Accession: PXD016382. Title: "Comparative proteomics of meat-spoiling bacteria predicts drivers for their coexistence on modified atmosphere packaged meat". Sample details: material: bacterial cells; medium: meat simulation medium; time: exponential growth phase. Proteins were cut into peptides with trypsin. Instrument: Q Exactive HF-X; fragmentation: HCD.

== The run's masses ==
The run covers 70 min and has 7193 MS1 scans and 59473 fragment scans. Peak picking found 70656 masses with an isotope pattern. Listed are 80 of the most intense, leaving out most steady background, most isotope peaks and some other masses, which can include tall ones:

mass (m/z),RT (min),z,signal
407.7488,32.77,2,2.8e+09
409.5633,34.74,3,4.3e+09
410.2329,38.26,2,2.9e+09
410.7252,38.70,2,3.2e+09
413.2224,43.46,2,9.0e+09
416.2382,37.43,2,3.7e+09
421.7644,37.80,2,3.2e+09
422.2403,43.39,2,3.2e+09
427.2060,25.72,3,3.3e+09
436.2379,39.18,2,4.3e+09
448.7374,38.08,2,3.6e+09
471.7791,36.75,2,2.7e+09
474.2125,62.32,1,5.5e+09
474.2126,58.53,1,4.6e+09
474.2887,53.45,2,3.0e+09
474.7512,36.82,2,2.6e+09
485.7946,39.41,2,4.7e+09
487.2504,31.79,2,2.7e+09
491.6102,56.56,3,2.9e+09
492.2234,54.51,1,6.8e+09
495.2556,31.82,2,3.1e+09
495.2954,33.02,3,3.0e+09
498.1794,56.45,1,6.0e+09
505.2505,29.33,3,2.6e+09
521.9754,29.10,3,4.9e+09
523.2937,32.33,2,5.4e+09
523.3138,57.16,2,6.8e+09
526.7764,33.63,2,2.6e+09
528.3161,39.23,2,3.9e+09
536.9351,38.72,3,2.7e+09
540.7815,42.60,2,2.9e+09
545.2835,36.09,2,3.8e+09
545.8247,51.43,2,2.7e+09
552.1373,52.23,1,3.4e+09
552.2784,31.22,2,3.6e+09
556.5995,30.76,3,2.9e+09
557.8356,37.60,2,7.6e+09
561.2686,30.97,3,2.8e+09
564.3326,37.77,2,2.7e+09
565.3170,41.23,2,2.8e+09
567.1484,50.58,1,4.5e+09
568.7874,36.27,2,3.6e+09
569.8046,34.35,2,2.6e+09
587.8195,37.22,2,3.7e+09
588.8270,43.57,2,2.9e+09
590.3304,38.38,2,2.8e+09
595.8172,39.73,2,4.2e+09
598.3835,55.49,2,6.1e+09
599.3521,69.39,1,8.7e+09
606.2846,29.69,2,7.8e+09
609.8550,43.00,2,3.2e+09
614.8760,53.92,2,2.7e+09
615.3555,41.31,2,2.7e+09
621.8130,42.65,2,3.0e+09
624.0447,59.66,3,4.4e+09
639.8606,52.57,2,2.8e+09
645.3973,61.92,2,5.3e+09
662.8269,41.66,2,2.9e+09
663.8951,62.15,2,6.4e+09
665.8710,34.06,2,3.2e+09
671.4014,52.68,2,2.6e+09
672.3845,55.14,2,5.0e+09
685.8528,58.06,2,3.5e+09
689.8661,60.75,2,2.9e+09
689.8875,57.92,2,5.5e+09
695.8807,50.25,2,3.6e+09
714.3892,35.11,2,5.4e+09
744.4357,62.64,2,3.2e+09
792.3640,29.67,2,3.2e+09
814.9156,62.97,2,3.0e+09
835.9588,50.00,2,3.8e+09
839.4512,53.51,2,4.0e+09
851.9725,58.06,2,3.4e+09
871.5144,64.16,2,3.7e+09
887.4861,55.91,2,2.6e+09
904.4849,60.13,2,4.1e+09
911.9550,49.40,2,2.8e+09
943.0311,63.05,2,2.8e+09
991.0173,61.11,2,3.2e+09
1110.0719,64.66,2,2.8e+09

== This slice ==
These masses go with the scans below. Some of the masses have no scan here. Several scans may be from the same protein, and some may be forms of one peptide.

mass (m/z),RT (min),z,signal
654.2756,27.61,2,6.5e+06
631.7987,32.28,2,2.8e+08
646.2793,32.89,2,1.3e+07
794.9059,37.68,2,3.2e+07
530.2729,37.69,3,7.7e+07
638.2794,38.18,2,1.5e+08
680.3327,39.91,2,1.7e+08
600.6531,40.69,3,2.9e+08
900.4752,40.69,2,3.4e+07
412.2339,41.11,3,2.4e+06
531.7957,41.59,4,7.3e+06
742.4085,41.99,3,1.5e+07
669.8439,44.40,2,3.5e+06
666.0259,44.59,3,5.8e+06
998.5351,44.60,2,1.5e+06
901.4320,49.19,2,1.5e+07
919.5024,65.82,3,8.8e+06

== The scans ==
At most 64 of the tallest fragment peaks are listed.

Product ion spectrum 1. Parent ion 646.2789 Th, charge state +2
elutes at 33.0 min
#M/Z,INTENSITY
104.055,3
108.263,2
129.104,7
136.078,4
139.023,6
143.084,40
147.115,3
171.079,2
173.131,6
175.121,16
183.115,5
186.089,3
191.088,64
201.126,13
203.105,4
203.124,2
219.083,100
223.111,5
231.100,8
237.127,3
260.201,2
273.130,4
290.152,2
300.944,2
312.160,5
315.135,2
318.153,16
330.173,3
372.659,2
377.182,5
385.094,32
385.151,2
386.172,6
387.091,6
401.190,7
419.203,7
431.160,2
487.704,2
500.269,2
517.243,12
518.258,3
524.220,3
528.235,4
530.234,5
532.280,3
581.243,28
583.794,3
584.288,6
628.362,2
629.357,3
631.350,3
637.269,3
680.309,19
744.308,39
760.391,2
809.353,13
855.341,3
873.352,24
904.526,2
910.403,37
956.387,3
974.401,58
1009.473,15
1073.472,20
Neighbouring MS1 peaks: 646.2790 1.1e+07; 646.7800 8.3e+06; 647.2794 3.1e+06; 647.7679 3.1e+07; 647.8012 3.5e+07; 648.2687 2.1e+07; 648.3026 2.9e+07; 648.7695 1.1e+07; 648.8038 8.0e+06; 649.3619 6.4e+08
Annotation: 175.121 [y(1) +R], 290.152 [y(2) +D], 377.182 [y(3) +S], 524.220 [y(4) +M[Oxidation]], 581.243 [y(5) +G], 744.308 [y(6) +Y], 372.659 [y(6)²⁺], 873.352 [y(7) +E], 974.401 [y(8) +T], 487.704 [y(8)²⁺], 1073.472 [y(9) +V], 219.083 [b(2) +SM], 318.153 [b(3) +V], 419.203 [b(4) +T], 517.243 [y(5)-CH4SO], 680.309 [y(6)-CH4SO], 809.353 [y(7)-CH4SO], 855.341 [y(7)-H2O], 910.403 [y(8)-CH4SO], 956.387 [y(8)-H2O], 1009.473 [y(9)-CH4SO], 528.235 [y(9)-H2O²⁺], 401.190 [b(4)-H2O], 530.234 [b(5)-H2O], 191.088 [a(2)], 637.269 [precursor-H2O²⁺], 173.131 [int. VT-CO], 183.115 [int. VT-H2O], 201.126 [int. VT], 203.105 [int. TE-CO], 231.100 [int. TE], 312.160 [int. VTE-H2O], 330.173 [int. VTE], 104.055 [M immonium], 136.078 [Y immonium]
Best match: SMVTEYGM[Oxidation]SDR (prob. 99%)
Source protein: ATP-dependent zinc metalloprotease FtsH (ftsH, A0A4R9CGJ7)

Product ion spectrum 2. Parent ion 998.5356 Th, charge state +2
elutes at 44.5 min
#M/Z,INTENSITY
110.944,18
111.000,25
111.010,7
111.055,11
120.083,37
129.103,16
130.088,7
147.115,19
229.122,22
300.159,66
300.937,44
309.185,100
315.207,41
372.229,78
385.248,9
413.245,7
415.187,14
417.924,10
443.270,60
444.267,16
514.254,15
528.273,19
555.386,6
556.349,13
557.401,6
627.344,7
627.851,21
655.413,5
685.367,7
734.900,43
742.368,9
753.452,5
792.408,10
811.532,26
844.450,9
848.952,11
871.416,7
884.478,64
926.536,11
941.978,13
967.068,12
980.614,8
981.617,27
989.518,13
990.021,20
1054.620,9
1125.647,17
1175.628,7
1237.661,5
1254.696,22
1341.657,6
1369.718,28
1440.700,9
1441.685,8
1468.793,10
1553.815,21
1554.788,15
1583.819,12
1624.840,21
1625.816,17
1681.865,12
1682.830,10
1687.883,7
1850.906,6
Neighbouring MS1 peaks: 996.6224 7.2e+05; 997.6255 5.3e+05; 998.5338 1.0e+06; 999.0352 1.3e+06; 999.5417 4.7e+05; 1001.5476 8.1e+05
Annotation: 147.115 [y(1) +K], 315.207 [y(3) +PA], 372.229 [y(4) +G], 443.270 [y(5) +A], 556.349 [y(6) +I], 655.413 [y(7) +V], 811.532 [y(8) +R], 926.536 [y(9) +D], 1054.620 [y(10) +Q], 1125.647 [y(11) +A], 1254.696 [y(12) +E], 627.851 [y(12)²⁺], 1369.718 [y(13) +D], 685.367 [y(13)²⁺], 1468.793 [y(14) +V], 734.900 [y(14)²⁺], 1583.819 [y(15) +D], 792.408 [y(15)²⁺], 848.952 [y(16)²⁺ +L], 884.478 [y(17)²⁺ +A], 941.978 [y(18)²⁺ +D], 229.122 [b(2) +ID], 300.159 [b(3) +A], 413.245 [b(4) +L], 528.273 [b(5) +D], 627.344 [b(6) +V], 742.368 [b(7) +D], 871.416 [b(8) +E], 1341.657 [b(12)], 1440.700 [b(13) +V], 1553.815 [b(14) +I], 1624.840 [b(15) +A], 1681.865 [b(16) +G], 129.103 [y(1)-H2O], 130.088 [y(1)-NH3], 1237.661 [y(12)-NH3], 385.248 [a(4)], 989.518 [precursor-H2O²⁺], 990.021 [precursor-NH3²⁺], 415.187 [int. DALD]
Best match: IDALDVDEAQDRVIAGPAK (prob. 99%)
Source protein: ATP-dependent zinc metalloprotease FtsH (ftsH, A0A4R9CGJ7)

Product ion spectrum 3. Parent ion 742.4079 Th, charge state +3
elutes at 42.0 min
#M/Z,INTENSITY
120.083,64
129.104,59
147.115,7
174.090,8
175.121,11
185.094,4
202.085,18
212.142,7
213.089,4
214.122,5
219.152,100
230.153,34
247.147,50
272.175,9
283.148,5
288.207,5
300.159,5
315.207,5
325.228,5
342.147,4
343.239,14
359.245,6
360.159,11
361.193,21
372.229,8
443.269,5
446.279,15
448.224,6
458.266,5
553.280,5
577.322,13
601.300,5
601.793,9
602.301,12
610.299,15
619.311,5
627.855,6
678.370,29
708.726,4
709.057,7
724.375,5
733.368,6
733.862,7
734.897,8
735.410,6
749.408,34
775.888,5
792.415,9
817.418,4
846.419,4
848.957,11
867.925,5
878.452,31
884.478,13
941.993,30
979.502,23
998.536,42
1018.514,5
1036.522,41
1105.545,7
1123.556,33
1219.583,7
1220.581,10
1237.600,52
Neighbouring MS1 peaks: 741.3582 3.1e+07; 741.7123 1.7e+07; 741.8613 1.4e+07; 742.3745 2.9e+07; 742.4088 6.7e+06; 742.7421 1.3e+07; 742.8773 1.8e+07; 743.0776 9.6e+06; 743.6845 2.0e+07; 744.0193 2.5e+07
Against scan 2, the neutral mass is about 229.15 Da heavier. Shared peaks include scan 2's y(4), y(5), y(12)²⁺, y(14)²⁺, y(15)²⁺, y(16)²⁺, y(17)²⁺ and y(18)²⁺. Shifted by that mass: scan 2's b(2) to 458.266 (b(4) here).
Annotation: 147.115 [y(1) +K], 315.207 [y(3) +PA], 372.229 [y(4) +G], 443.269 [y(5) +A], 627.855 [y(12)²⁺], 734.897 [y(14)²⁺ +VD], 792.415 [y(15)²⁺ +D], 848.957 [y(16)²⁺ +L], 884.478 [y(17)²⁺ +A], 941.993 [y(18)²⁺ +D], 998.536 [y(19)²⁺ +I], 708.726 [y(20)³⁺ +K], 230.153 [b(2) +TK], 343.239 [b(3) +I], 458.266 [b(4) +D], 129.104 [y(1)-H2O], 212.142 [b(2)-H2O], 325.228 [b(3)-H2O], 300.159 [int. IDA], 709.057 [y(20)³⁺ isotope]
Best match: TKIDALDVDEAQDRVIAGPAK (prob. 99%)
Source protein: ATP-dependent zinc metalloprotease FtsH (ftsH, A0A4R9CGJ7)
Probably mixed in: FVNSGTEATMSALR/2 at m/z 742.37, with 175.121 [y(1)], 247.147 [b(2)], 288.207 [y(2)], 359.245 [y(3)], 361.193 [b(3)], 446.279 [y(4)], 448.224 [b(4)], 577.322 [y(5)], 678.370 [y(6)], 749.408 [y(7)], 878.452 [y(8)], 979.502 [y(9)], 1036.522 [y(10)], 1123.556 [y(11)], 1237.600 [y(12)]

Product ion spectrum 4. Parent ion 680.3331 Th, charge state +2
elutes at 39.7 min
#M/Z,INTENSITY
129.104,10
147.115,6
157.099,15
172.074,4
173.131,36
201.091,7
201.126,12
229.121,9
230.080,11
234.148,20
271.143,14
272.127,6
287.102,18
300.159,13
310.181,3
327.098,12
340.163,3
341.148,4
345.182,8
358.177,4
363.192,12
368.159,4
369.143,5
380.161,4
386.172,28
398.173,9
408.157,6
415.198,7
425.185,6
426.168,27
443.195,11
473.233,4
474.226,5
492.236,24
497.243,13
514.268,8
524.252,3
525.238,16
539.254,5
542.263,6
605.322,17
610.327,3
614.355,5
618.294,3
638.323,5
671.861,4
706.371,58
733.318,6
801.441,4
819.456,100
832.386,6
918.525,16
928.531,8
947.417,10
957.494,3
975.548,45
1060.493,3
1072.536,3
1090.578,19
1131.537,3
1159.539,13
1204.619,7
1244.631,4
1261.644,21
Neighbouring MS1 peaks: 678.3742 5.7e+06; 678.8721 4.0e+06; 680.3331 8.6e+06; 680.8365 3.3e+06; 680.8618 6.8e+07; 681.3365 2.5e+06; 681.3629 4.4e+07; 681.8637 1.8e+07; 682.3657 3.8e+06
Compared with scan 2, this peptide measures about 636.41 Da lighter. The peaks in common include that scan's b(2) and b(3). Shifted by that mass: scan 2's y(12) to 618.294 (y(5) here), y(13) to 733.318 (y(6) here), y(14) to 832.386 (y(7) here), y(15) to 947.417 (y(8) here).
Annotation: 618.294 [y(5)], 733.318 [y(6) +D], 832.386 [y(7) +V], 947.417 [y(8) +D], 1060.493 [y(9) +L], 1131.537 [y(10) +A], 229.121 [b(2) +ID], 300.159 [b(3) +A], 201.126 [a(2)]
Best match: IDALDVDEAQDR (prob. 90%)
Source protein: ATP-dependent zinc metalloprotease FtsH (ftsH, A0A4R9CGJ7)

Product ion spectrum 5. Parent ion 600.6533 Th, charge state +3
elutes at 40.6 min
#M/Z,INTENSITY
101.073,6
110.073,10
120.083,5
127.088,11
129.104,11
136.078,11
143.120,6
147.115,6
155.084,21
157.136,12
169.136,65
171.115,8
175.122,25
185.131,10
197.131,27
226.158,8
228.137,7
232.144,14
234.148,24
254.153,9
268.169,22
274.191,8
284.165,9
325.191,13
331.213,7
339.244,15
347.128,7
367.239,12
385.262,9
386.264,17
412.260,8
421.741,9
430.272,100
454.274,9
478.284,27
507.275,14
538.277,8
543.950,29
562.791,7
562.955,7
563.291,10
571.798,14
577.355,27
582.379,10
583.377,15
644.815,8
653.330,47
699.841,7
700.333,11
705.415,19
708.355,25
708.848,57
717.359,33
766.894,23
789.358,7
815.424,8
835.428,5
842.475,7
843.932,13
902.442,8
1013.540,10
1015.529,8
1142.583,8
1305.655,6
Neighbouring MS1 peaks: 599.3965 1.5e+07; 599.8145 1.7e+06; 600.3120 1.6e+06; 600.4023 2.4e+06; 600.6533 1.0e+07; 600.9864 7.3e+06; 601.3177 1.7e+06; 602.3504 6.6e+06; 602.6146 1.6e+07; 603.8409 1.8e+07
Annotation: 175.122 [y(1) +R], 232.144 [y(2) +G], 331.213 [y(3) +V], 478.284 [y(4) +F], 577.355 [y(5) +V], 705.415 [y(6) +Q], 842.475 [y(7) +H], 421.741 [y(7)²⁺], 1013.540 [y(9) +GN], 507.275 [y(9)²⁺], 1142.583 [y(10) +E], 571.798 [y(10)²⁺], 1305.655 [y(11) +Y], 653.330 [y(11)²⁺], 717.359 [y(12)²⁺ +Q], 766.894 [y(13)²⁺ +V], 815.424 [y(14)²⁺ +P], 543.950 [y(14)³⁺], 843.932 [y(15)²⁺ +G], 562.955 [y(15)³⁺], 171.115 [b(2) +LG], 268.169 [b(3) +P], 367.239 [b(4) +V], 562.791 [y(10)-H2O²⁺], 644.815 [y(11)-NH3²⁺], 708.355 [y(12)-H2O²⁺], 708.848 [y(12)-NH3²⁺], 143.120 [a(2)], 339.244 [a(4)], 127.088 [int. GP-CO], 155.084 [int. GP], 169.136 [int. PV-CO], 197.131 [int. PV], 228.137 [int. VQ], 254.153 [int. GPV], 325.191 [int. PVQ], 101.073 [Q immonium], 110.073 [H immonium], 120.083 [F immonium], 136.078 [Y immonium], 563.291 [y(15)³⁺ isotope]
Best match: LGPVQYEGNHQVFVGR (prob. 99%)
Source protein: ATP-dependent zinc metalloprotease FtsH (ftsH, A0A4R9CGJ7)

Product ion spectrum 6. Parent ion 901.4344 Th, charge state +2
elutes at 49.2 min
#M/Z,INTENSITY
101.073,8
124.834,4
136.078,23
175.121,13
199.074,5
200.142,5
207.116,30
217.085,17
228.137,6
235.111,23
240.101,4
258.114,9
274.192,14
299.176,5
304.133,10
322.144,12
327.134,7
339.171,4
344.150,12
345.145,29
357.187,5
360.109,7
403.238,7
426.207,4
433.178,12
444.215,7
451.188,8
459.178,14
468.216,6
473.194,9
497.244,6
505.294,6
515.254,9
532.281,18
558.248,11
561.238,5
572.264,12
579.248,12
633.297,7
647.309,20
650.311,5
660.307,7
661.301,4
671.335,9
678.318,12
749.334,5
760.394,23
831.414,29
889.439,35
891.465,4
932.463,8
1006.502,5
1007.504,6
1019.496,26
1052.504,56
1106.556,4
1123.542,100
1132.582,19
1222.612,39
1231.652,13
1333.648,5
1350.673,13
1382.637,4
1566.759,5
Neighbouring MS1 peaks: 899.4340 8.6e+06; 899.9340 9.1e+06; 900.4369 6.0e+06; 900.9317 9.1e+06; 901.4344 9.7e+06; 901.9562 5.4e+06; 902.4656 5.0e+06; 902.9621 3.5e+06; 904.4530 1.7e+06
Annotation: 175.121 [y(1) +R], 274.192 [y(2) +V], 403.238 [y(3) +E], 532.281 [y(4) +E], 647.309 [y(5) +D], 760.394 [y(6) +I], 889.439 [y(7) +E], 1052.504 [y(8) +Y], 1123.542 [y(9) +A], 1222.612 [y(10) +V], 1350.673 [y(11) +Q], 1566.759 [y(13) +SE], 235.111 [b(2) +AY], 322.144 [b(3) +S], 451.188 [b(4) +E], 579.248 [b(5) +Q], 678.318 [b(6) +V], 515.254 [y(4)-NH3], 1333.648 [y(11)-NH3], 304.133 [b(3)-H2O], 433.178 [b(4)-H2O], 561.238 [b(5)-H2O], 660.307 [b(6)-H2O], 207.116 [a(2)], 199.074 [int. SE-H2O], 200.142 [int. QV-CO], 217.085 [int. SE], 228.137 [int. QV], 240.101 [int. EQ-H2O], 258.114 [int. EQ], 299.176 [int. QVA], 327.134 [int. SEQ-H2O], 345.145 [int. SEQ], 444.215 [int. SEQV], 473.194 [int. DEEV], 101.073 [Q immonium], 136.078 [Y immonium]
Best match: AYSEQVAYEIDEEVR via the M+1 peak (prob. 99%)
Source protein: ATP-dependent zinc metalloprotease FtsH (ftsH, A0A4R9CGJ7)

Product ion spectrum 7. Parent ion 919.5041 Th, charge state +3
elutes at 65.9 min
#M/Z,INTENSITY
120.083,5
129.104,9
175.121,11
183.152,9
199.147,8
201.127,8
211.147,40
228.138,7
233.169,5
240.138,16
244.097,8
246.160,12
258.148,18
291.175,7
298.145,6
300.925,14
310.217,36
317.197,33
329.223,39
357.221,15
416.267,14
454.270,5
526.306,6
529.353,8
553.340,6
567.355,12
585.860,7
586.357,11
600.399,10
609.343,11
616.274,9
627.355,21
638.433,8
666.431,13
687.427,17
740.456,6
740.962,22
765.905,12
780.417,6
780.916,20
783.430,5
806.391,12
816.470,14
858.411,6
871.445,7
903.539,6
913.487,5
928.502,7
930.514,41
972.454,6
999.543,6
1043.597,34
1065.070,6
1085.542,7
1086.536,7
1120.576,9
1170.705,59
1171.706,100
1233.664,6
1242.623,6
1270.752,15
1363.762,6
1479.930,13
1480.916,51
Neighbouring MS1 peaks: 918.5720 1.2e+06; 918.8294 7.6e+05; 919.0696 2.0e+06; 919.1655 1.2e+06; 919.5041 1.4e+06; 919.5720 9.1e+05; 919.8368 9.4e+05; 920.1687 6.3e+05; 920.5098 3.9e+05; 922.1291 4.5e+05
Annotation: 175.121 [y(1) +R], 246.160 [y(2) +A], 317.197 [y(3) +A], 416.267 [y(4) +V], 529.353 [y(5) +L], 687.427 [y(7) +SA], 816.470 [y(8) +E], 930.514 [y(9) +N], 1043.597 [y(10) +L], 199.147 [b(2) +VV], 526.306 [b(5) +AQQ], 627.355 [b(6) +T], 928.502 [b(9) +PGF], 999.543 [b(10) +A], 1242.623 [b(13) +GAD], 913.487 [y(9)-NH3], 609.343 [b(6)-H2O], 244.097 [int. GAD], 120.083 [F immonium]
Best match: VVAQQTPGFAGADLENLLNESALVAAR via the M+2 peak (prob. 98%)
Source protein: ATP-dependent zinc metalloprotease FtsH (ftsH, A0A4R9CGJ7)

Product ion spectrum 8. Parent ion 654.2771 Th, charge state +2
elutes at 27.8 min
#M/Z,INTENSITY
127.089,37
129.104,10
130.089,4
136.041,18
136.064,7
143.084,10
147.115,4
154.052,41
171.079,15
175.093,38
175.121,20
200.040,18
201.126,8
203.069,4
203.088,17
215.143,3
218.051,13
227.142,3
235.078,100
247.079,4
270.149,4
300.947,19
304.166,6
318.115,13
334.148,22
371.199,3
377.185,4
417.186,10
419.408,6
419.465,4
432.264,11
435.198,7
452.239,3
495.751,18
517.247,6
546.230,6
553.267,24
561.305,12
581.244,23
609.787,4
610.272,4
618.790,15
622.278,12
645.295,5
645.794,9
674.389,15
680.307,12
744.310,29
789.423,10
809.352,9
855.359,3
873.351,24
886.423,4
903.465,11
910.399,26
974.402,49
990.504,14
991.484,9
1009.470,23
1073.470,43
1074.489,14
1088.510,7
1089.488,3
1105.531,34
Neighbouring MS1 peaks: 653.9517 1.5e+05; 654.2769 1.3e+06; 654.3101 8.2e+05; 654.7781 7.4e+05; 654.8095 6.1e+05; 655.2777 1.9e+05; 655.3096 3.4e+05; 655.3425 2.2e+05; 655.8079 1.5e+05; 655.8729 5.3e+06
Relative to scan 1, the neutral mass is about 16.00 Da heavier. Recurring here: scan 1's y(1), y(3), y(5), y(6), y(7), y(8) and y(9). Shifted by that mass: that scan's b(2) to 235.078, b(3) to 334.148, b(4) to 435.198.
Annotation: 175.121 [y(1) +R], 377.185 [y(3) +SD], 581.244 [y(5) +GM[Oxidation]], 744.310 [y(6) +Y], 873.351 [y(7) +E], 974.402 [y(8) +T], 1073.470 [y(9) +V], 235.078 [b(2) +SM[Oxidation]], 334.148 [b(3) +V], 435.198 [b(4) +T], 517.247 [y(5)-CH4SO], 680.307 [y(6)-CH4SO], 809.352 [y(7)-CH4SO], 910.399 [y(8)-CH4SO], 1009.470 [y(9)-CH4SO], 171.079 [b(2)-CH4SO], 270.149 [b(3)-CH4SO], 371.199 [b(4)-CH4SO], 417.186 [b(4)-H2O], 546.230 [b(5)-H2O], 622.278 [precursor-CH4SO²⁺]
Best match: SM[Oxidation]VTEYGM[Oxidation]SDR (prob. 99%)
Source protein: ATP-dependent zinc metalloprotease FtsH (ftsH, A0A4R9CGJ7)
Probably mixed in: AMDSNDIEKER/2 at m/z 654.31, with 203.088 [b(2)], 304.166 [y(2)], 318.115 [b(3)], 432.264 [y(3)], 561.305 [y(4)], 674.389 [y(5)], 789.423 [y(6)], 903.465 [y(7)], 990.504 [y(8)], 1105.531 [y(9)]

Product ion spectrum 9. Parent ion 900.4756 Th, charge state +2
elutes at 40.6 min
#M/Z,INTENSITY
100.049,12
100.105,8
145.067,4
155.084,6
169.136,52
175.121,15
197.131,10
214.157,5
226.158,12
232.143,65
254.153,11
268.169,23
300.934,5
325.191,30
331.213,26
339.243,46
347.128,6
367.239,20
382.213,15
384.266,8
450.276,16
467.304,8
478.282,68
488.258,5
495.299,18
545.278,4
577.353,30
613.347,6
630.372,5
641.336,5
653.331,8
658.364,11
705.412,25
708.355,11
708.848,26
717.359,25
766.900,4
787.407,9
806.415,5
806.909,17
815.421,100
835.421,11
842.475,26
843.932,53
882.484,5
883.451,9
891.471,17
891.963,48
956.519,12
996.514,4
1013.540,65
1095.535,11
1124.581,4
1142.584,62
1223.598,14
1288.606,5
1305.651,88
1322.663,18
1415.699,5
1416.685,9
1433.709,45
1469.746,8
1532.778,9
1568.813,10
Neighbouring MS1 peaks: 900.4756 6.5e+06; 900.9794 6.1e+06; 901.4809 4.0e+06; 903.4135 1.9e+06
Same neutral mass as scan 5, in a different charge state and at about the same time. Recurring here: that scan's y(9), y(10), y(11), y(11)²⁺, y(12)²⁺, y(13)²⁺, y(14)²⁺ and y(15)²⁺.
Annotation: 175.121 [y(1) +R], 232.143 [y(2) +G], 331.213 [y(3) +V], 478.282 [y(4) +F], 577.353 [y(5) +V], 705.412 [y(6) +Q], 842.475 [y(7) +H], 956.519 [y(8) +N], 1013.540 [y(9) +G], 1142.584 [y(10) +E], 1305.651 [y(11) +Y], 653.331 [y(11)²⁺], 1433.709 [y(12) +Q], 717.359 [y(12)²⁺], 1532.778 [y(13) +V], 766.900 [y(13)²⁺], 815.421 [y(14)²⁺ +P], 843.932 [y(15)²⁺ +G], 268.169 [b(3) +LGP], 367.239 [b(4) +V], 495.299 [b(5) +Q], 658.364 [b(6) +Y], 787.407 [b(7) +E], 1095.535 [b(10) +GNH], 1223.598 [b(11) +Q], 1322.663 [b(12) +V], 1469.746 [b(13) +F], 1568.813 [b(14) +V], 996.514 [y(9)-NH3], 1124.581 [y(10)-H2O], 1415.699 [y(12)-H2O], 1416.685 [y(12)-NH3], 708.355 [y(12)-H2O²⁺], 708.848 [y(12)-NH3²⁺], 806.415 [y(14)-H2O²⁺], 806.909 [y(14)-NH3²⁺], 835.421 [y(15)-NH3²⁺], 641.336 [b(6)-NH3], 339.243 [a(4)], 467.304 [a(5)], 630.372 [a(6)], 891.471 [precursor-H2O²⁺], 891.963 [precursor-NH3²⁺], 155.084 [int. GP], 169.136 [int. PV-CO], 197.131 [int. PV], 254.153 [int. GPV], 325.191 [int. PVQ], 382.213 [int. GPVQ], 488.258 [int. PVQY]
Best match: LGPVQYEGNHQVFVGR (prob. 99%)
Source protein: ATP-dependent zinc metalloprotease FtsH (ftsH, A0A4R9CGJ7)

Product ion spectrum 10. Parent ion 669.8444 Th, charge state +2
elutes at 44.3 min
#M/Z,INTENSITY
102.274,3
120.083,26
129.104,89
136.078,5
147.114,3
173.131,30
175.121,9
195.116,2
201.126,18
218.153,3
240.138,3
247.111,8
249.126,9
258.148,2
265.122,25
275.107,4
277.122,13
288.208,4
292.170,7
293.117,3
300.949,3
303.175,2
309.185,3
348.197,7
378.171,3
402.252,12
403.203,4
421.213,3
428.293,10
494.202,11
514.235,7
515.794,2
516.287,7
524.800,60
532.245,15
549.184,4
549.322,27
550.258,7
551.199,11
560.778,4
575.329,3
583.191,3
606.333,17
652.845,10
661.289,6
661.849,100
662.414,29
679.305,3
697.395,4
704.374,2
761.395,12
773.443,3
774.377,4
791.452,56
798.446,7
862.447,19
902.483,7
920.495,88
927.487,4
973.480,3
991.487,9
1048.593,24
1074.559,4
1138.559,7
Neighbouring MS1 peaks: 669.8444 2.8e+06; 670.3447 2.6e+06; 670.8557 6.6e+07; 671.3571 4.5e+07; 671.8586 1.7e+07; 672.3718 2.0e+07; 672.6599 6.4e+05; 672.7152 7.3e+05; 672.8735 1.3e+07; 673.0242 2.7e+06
Annotation: 147.114 [y(1) +K], 218.153 [y(2) +A], 428.293 [y(4) +PL], 575.329 [y(5) +M[Oxidation]], 704.374 [y(6) +E], 761.395 [y(7) +G], 862.447 [y(8) +T], 991.487 [y(9) +E], 1138.559 [y(10) +F], 201.126 [b(2) +SL], 348.197 [b(3) +F], 129.104 [y(1)-H2O], 697.395 [y(7)-CH4SO], 798.446 [y(8)-CH4SO], 927.487 [y(9)-CH4SO], 973.480 [y(9)-H2O], 1074.559 [y(10)-CH4SO], 560.778 [y(10)-H2O²⁺], 173.131 [a(2)], 120.083 [F immonium]
Best match: SLFETGEM[Oxidation]PLAK (prob. 99%)
Source protein: ATP-dependent zinc metalloprotease FtsH (ftsH, A0A4R9CGJ7)

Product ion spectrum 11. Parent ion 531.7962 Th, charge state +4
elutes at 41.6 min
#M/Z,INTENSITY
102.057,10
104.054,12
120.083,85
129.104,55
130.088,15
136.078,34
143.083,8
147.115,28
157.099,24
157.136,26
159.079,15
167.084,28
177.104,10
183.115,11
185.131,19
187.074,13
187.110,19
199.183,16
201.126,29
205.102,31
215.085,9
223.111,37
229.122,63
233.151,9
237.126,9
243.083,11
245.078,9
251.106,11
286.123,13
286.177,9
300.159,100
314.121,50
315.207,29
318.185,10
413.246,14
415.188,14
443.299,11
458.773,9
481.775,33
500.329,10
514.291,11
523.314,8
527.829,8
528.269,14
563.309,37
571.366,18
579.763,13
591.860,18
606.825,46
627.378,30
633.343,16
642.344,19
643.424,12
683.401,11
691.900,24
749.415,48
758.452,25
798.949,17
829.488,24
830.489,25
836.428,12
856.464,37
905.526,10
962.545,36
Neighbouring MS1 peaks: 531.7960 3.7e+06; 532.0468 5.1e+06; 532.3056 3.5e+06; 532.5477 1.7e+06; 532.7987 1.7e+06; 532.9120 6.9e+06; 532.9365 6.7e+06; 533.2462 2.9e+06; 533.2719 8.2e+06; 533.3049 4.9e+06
Against scan 2, this peptide measures about 128.10 Da heavier. Shared peaks include scan 2's b(2), b(3), b(4), b(5) and y(1). Shifted by that mass, divided by the ion's charge: that scan's y(3) to 443.299 (y(4) here), y(4) to 500.329 (y(5) here), y(5) to 571.366 (y(6) here), y(12)²⁺ to 691.900 (y(13)²⁺ here), y(13)²⁺ to 749.415 (y(14)²⁺ here).
Annotation: 147.115 [y(1) +K], 443.299 [y(4) +PAK], 500.329 [y(5) +G], 571.366 [y(6) +A], 527.829 [y(10)²⁺], 591.860 [y(11)²⁺ +Q], 627.378 [y(12)²⁺ +A], 691.900 [y(13)²⁺ +E], 749.415 [y(14)²⁺ +D], 798.949 [y(15)²⁺ +V], 856.464 [y(16)²⁺ +D], 229.122 [b(2) +ID], 300.159 [b(3) +A], 413.246 [b(4) +L], 528.269 [b(5) +D], 129.104 [y(1)-H2O], 130.088 [y(1)-NH3], 201.126 [a(2)], 415.188 [int. DALD], 102.057 [E immonium]
Best match: IDALDVDEAQDRVIAGPAKK (prob. 99%)
Source protein: ATP-dependent zinc metalloprotease FtsH (ftsH, A0A4R9CGJ7)

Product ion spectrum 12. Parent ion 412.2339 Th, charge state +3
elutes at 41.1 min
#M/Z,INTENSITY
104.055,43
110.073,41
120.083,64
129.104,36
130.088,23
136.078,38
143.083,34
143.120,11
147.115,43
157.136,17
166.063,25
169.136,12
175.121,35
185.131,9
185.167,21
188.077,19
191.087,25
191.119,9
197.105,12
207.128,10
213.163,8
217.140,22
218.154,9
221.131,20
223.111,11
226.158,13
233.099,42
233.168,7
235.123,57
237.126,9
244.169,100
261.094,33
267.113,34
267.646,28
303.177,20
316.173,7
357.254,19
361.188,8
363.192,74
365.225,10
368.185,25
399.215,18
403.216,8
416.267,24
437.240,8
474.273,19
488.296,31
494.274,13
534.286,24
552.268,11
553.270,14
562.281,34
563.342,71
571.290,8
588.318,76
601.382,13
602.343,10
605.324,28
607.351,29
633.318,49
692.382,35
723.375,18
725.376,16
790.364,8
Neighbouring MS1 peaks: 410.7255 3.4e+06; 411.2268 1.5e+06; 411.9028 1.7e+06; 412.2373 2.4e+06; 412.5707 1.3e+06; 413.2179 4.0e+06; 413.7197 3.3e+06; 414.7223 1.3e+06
Annotation: 147.115 [y(1) +K], 244.169 [y(2) +P], 357.254 [y(3) +L], 488.296 [y(4) +M], 601.382 [y(5) +I], 399.215 [b(5)], 562.281 [b(6) +Y], 633.318 [b(7) +A], 129.104 [y(1)-H2O], 130.088 [y(1)-NH3], 226.158 [y(2)-H2O], 197.105 [b(2)-NH3], 534.286 [a(6)], 605.324 [a(7)], 316.173 [int. AIM], 104.055 [M immonium], 136.078 [Y immonium]
Best match: GRAGGYAIMLPK via the M+1 peak (prob. 90%)
Source protein: ATP-dependent zinc metalloprotease FtsH (ftsH, A0A4R9CGJ7)

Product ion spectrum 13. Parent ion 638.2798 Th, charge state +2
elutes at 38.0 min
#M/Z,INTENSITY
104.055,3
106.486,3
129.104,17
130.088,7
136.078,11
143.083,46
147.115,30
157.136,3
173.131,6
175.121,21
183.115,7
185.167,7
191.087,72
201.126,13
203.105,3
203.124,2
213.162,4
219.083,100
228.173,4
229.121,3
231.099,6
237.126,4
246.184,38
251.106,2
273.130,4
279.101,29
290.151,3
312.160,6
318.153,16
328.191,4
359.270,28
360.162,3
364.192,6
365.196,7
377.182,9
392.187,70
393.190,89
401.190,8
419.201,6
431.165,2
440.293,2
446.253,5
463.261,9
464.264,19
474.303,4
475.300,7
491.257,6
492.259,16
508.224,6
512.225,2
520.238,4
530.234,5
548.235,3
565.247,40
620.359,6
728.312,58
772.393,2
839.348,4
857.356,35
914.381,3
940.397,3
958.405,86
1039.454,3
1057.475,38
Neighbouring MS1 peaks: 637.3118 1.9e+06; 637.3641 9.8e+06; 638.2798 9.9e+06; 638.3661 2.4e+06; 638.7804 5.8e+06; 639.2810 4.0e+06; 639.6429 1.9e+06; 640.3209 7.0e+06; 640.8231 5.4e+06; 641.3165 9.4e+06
Against scan 1, the neutral mass is about 16.00 Da lighter. Shared peaks include scan 1's b(2), b(3), b(4), y(1), y(2) and y(3). Moved by the same mass: that scan's y(4) to 508.224, y(5) to 565.247, y(6) to 728.312, y(7) to 857.356, y(8) to 958.405.
Annotation: 175.121 [y(1) +R], 290.151 [y(2) +D], 377.182 [y(3) +S], 508.224 [y(4) +M], 565.247 [y(5) +G], 728.312 [y(6) +Y], 857.356 [y(7) +E], 958.405 [y(8) +T], 1057.475 [y(9) +V], 219.083 [b(2) +SM], 318.153 [b(3) +V], 419.201 [b(4) +T], 839.348 [y(7)-H2O], 940.397 [y(8)-H2O], 520.238 [y(9)-H2O²⁺], 401.190 [b(4)-H2O], 530.234 [b(5)-H2O], 191.087 [a(2)], 173.131 [int. VT-CO], 183.115 [int. VT-H2O], 201.126 [int. VT], 203.105 [int. TE-CO], 231.099 [int. TE], 104.055 [M immonium], 136.078 [Y immonium]
Best match: SMVTEYGMSDR (prob. 99%)
Source protein: ATP-dependent zinc metalloprotease FtsH (ftsH, A0A4R9CGJ7)

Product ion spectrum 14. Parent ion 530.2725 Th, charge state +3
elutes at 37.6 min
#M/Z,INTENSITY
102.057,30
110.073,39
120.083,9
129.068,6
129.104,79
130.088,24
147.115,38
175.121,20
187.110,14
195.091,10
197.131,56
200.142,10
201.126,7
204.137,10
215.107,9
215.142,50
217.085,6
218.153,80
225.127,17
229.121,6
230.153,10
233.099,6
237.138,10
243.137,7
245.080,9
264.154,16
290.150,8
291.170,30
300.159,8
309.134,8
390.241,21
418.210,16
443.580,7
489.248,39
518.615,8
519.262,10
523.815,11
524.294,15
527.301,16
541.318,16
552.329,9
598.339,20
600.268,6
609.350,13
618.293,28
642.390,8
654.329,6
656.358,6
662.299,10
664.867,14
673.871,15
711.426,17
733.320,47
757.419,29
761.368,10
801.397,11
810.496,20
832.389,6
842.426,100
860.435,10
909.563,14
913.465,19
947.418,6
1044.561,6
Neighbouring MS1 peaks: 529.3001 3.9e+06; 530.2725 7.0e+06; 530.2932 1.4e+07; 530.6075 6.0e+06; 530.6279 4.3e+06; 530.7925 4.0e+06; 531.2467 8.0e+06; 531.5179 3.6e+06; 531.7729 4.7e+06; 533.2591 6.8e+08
Against scan 4, this peptide measures about 229.14 Da heavier. The peaks in common include scan 4's y(5), y(6), y(7) and y(8).
Annotation: 175.121 [y(1) +R], 290.150 [y(2) +D], 418.210 [y(3) +Q], 489.248 [y(4) +A], 618.293 [y(5) +E], 733.320 [y(6) +D], 832.389 [y(7) +V], 947.418 [y(8) +D], 230.153 [b(2) +TK], 642.390 [b(6)], 757.419 [b(7) +D], 102.057 [E immonium]
Best match: TKIDALDVDEAQDR (prob. 99%)
Source protein: ATP-dependent zinc metalloprotease FtsH (ftsH, A0A4R9CGJ7)

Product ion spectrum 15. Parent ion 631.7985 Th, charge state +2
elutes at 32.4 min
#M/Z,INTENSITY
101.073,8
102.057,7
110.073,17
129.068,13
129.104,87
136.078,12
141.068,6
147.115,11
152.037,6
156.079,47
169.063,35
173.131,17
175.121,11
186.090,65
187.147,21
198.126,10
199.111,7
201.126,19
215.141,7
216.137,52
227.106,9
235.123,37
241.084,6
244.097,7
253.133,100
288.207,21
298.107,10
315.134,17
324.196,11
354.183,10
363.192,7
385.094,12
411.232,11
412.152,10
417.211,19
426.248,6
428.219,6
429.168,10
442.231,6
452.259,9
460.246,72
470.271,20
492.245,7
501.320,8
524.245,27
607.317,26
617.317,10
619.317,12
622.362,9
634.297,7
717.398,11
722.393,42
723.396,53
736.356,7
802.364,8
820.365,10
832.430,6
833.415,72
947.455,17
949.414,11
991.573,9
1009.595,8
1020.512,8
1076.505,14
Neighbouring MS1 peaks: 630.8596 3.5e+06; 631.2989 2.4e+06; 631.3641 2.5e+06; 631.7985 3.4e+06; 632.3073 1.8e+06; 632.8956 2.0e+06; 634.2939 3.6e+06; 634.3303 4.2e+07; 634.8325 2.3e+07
Annotation: 147.115 [y(1) +K], 363.192 [y(3) +SE], 460.246 [y(4) +P], 607.317 [y(5) +F], 736.356 [y(6) +E], 833.415 [y(7) +P], 417.211 [y(7)²⁺], 947.455 [y(8) +N], 1076.505 [y(9) +E], 186.090 [b(2) +GQ], 315.134 [b(3) +E], 129.104 [y(1)-H2O], 442.231 [y(4)-H2O], 169.063 [b(2)-NH3], 298.107 [b(3)-NH3], 412.152 [b(4)-NH3], 101.073 [Q immonium], 102.057 [E immonium]
Best match: GQENPEFPSEK via the M+1 peak (prob. 99%)
Source protein: ATP-dependent zinc metalloprotease FtsH (ftsH, A0A4R9CGJ7)

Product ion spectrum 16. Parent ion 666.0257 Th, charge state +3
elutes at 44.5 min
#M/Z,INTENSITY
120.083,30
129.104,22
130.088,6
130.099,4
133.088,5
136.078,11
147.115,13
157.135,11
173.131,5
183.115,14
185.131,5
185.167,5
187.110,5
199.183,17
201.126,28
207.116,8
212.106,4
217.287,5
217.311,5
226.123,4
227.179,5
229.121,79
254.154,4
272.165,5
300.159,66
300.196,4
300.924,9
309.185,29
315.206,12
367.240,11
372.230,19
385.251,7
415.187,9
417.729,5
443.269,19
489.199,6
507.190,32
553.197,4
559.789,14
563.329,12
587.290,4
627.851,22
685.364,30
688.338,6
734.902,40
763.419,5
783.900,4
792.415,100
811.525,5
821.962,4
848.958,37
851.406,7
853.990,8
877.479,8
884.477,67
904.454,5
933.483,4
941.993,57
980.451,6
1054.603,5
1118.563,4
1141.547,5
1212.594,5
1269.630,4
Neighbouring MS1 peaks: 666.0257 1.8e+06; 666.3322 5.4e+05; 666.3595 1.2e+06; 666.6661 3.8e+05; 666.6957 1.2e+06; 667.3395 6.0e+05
Same neutral mass as scan 2, at another charge and at about the same time. The peaks in common include that scan's y(8), y(12)²⁺, y(13)²⁺, y(14)²⁺, y(15)²⁺, y(16)²⁺, y(17)²⁺ and y(18)²⁺.
Annotation: 147.115 [y(1) +K], 315.206 [y(3) +PA], 372.230 [y(4) +G], 443.269 [y(5) +A], 811.525 [y(8) +RVI], 563.329 [y(11)²⁺ +AQD], 627.851 [y(12)²⁺ +E], 685.364 [y(13)²⁺ +D], 734.902 [y(14)²⁺ +V], 792.415 [y(15)²⁺ +D], 848.958 [y(16)²⁺ +L], 884.477 [y(17)²⁺ +A], 941.993 [y(18)²⁺ +D], 229.121 [b(2) +ID], 300.159 [b(3) +A], 129.104 [y(1)-H2O], 130.088 [y(1)-NH3], 783.900 [y(15)-NH3²⁺], 933.483 [y(18)-NH3²⁺], 201.126 [a(2)], 272.165 [a(3)], 157.135 [int. AL-CO], 185.131 [int. AL], 226.123 [int. AGP], 415.187 [int. DALD]
Best match: IDALDVDEAQDRVIAGPAK (prob. 99%)
Source protein: ATP-dependent zinc metalloprotease FtsH (ftsH, A0A4R9CGJ7)

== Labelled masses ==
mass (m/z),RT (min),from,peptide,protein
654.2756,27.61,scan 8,SM[Oxidation]VTEYGM[Oxidation]SDR,ftsH
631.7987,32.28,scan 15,GQENPEFPSEK via the M+1 peak,ftsH
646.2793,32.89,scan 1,SMVTEYGM[Oxidation]SDR,ftsH
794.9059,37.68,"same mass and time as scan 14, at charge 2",TKIDALDVDEAQDR,ftsH
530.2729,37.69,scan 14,TKIDALDVDEAQDR,ftsH
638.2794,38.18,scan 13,SMVTEYGMSDR,ftsH
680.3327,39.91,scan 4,IDALDVDEAQDR,ftsH
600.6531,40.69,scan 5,LGPVQYEGNHQVFVGR,ftsH
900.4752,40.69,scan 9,LGPVQYEGNHQVFVGR,ftsH
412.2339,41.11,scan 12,GRAGGYAIMLPK via the M+1 peak,ftsH
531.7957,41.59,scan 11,IDALDVDEAQDRVIAGPAKK,ftsH
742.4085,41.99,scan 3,TKIDALDVDEAQDRVIAGPAK,ftsH
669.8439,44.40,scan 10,SLFETGEM[Oxidation]PLAK,ftsH
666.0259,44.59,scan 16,IDALDVDEAQDRVIAGPAK,ftsH
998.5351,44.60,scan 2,IDALDVDEAQDRVIAGPAK,ftsH
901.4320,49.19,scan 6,AYSEQVAYEIDEEVR via the M+1 peak,ftsH
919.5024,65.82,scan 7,VVAQQTPGFAGADLENLLNESALVAAR via the M+2 peak,ftsH

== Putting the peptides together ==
- Scans 1, 2, 3, 4, 5, 6, 7, 8, 9, 10, 11, 12, 13, 14, 15 and 16: 12 peptides of ATP-dependent zinc metalloprotease FtsH (ftsH, A0A4R9CGJ7). These scans cover residues 385-411, 415-436, 477-488, 537-563, 570-584 and 625-647 of its 724 residues.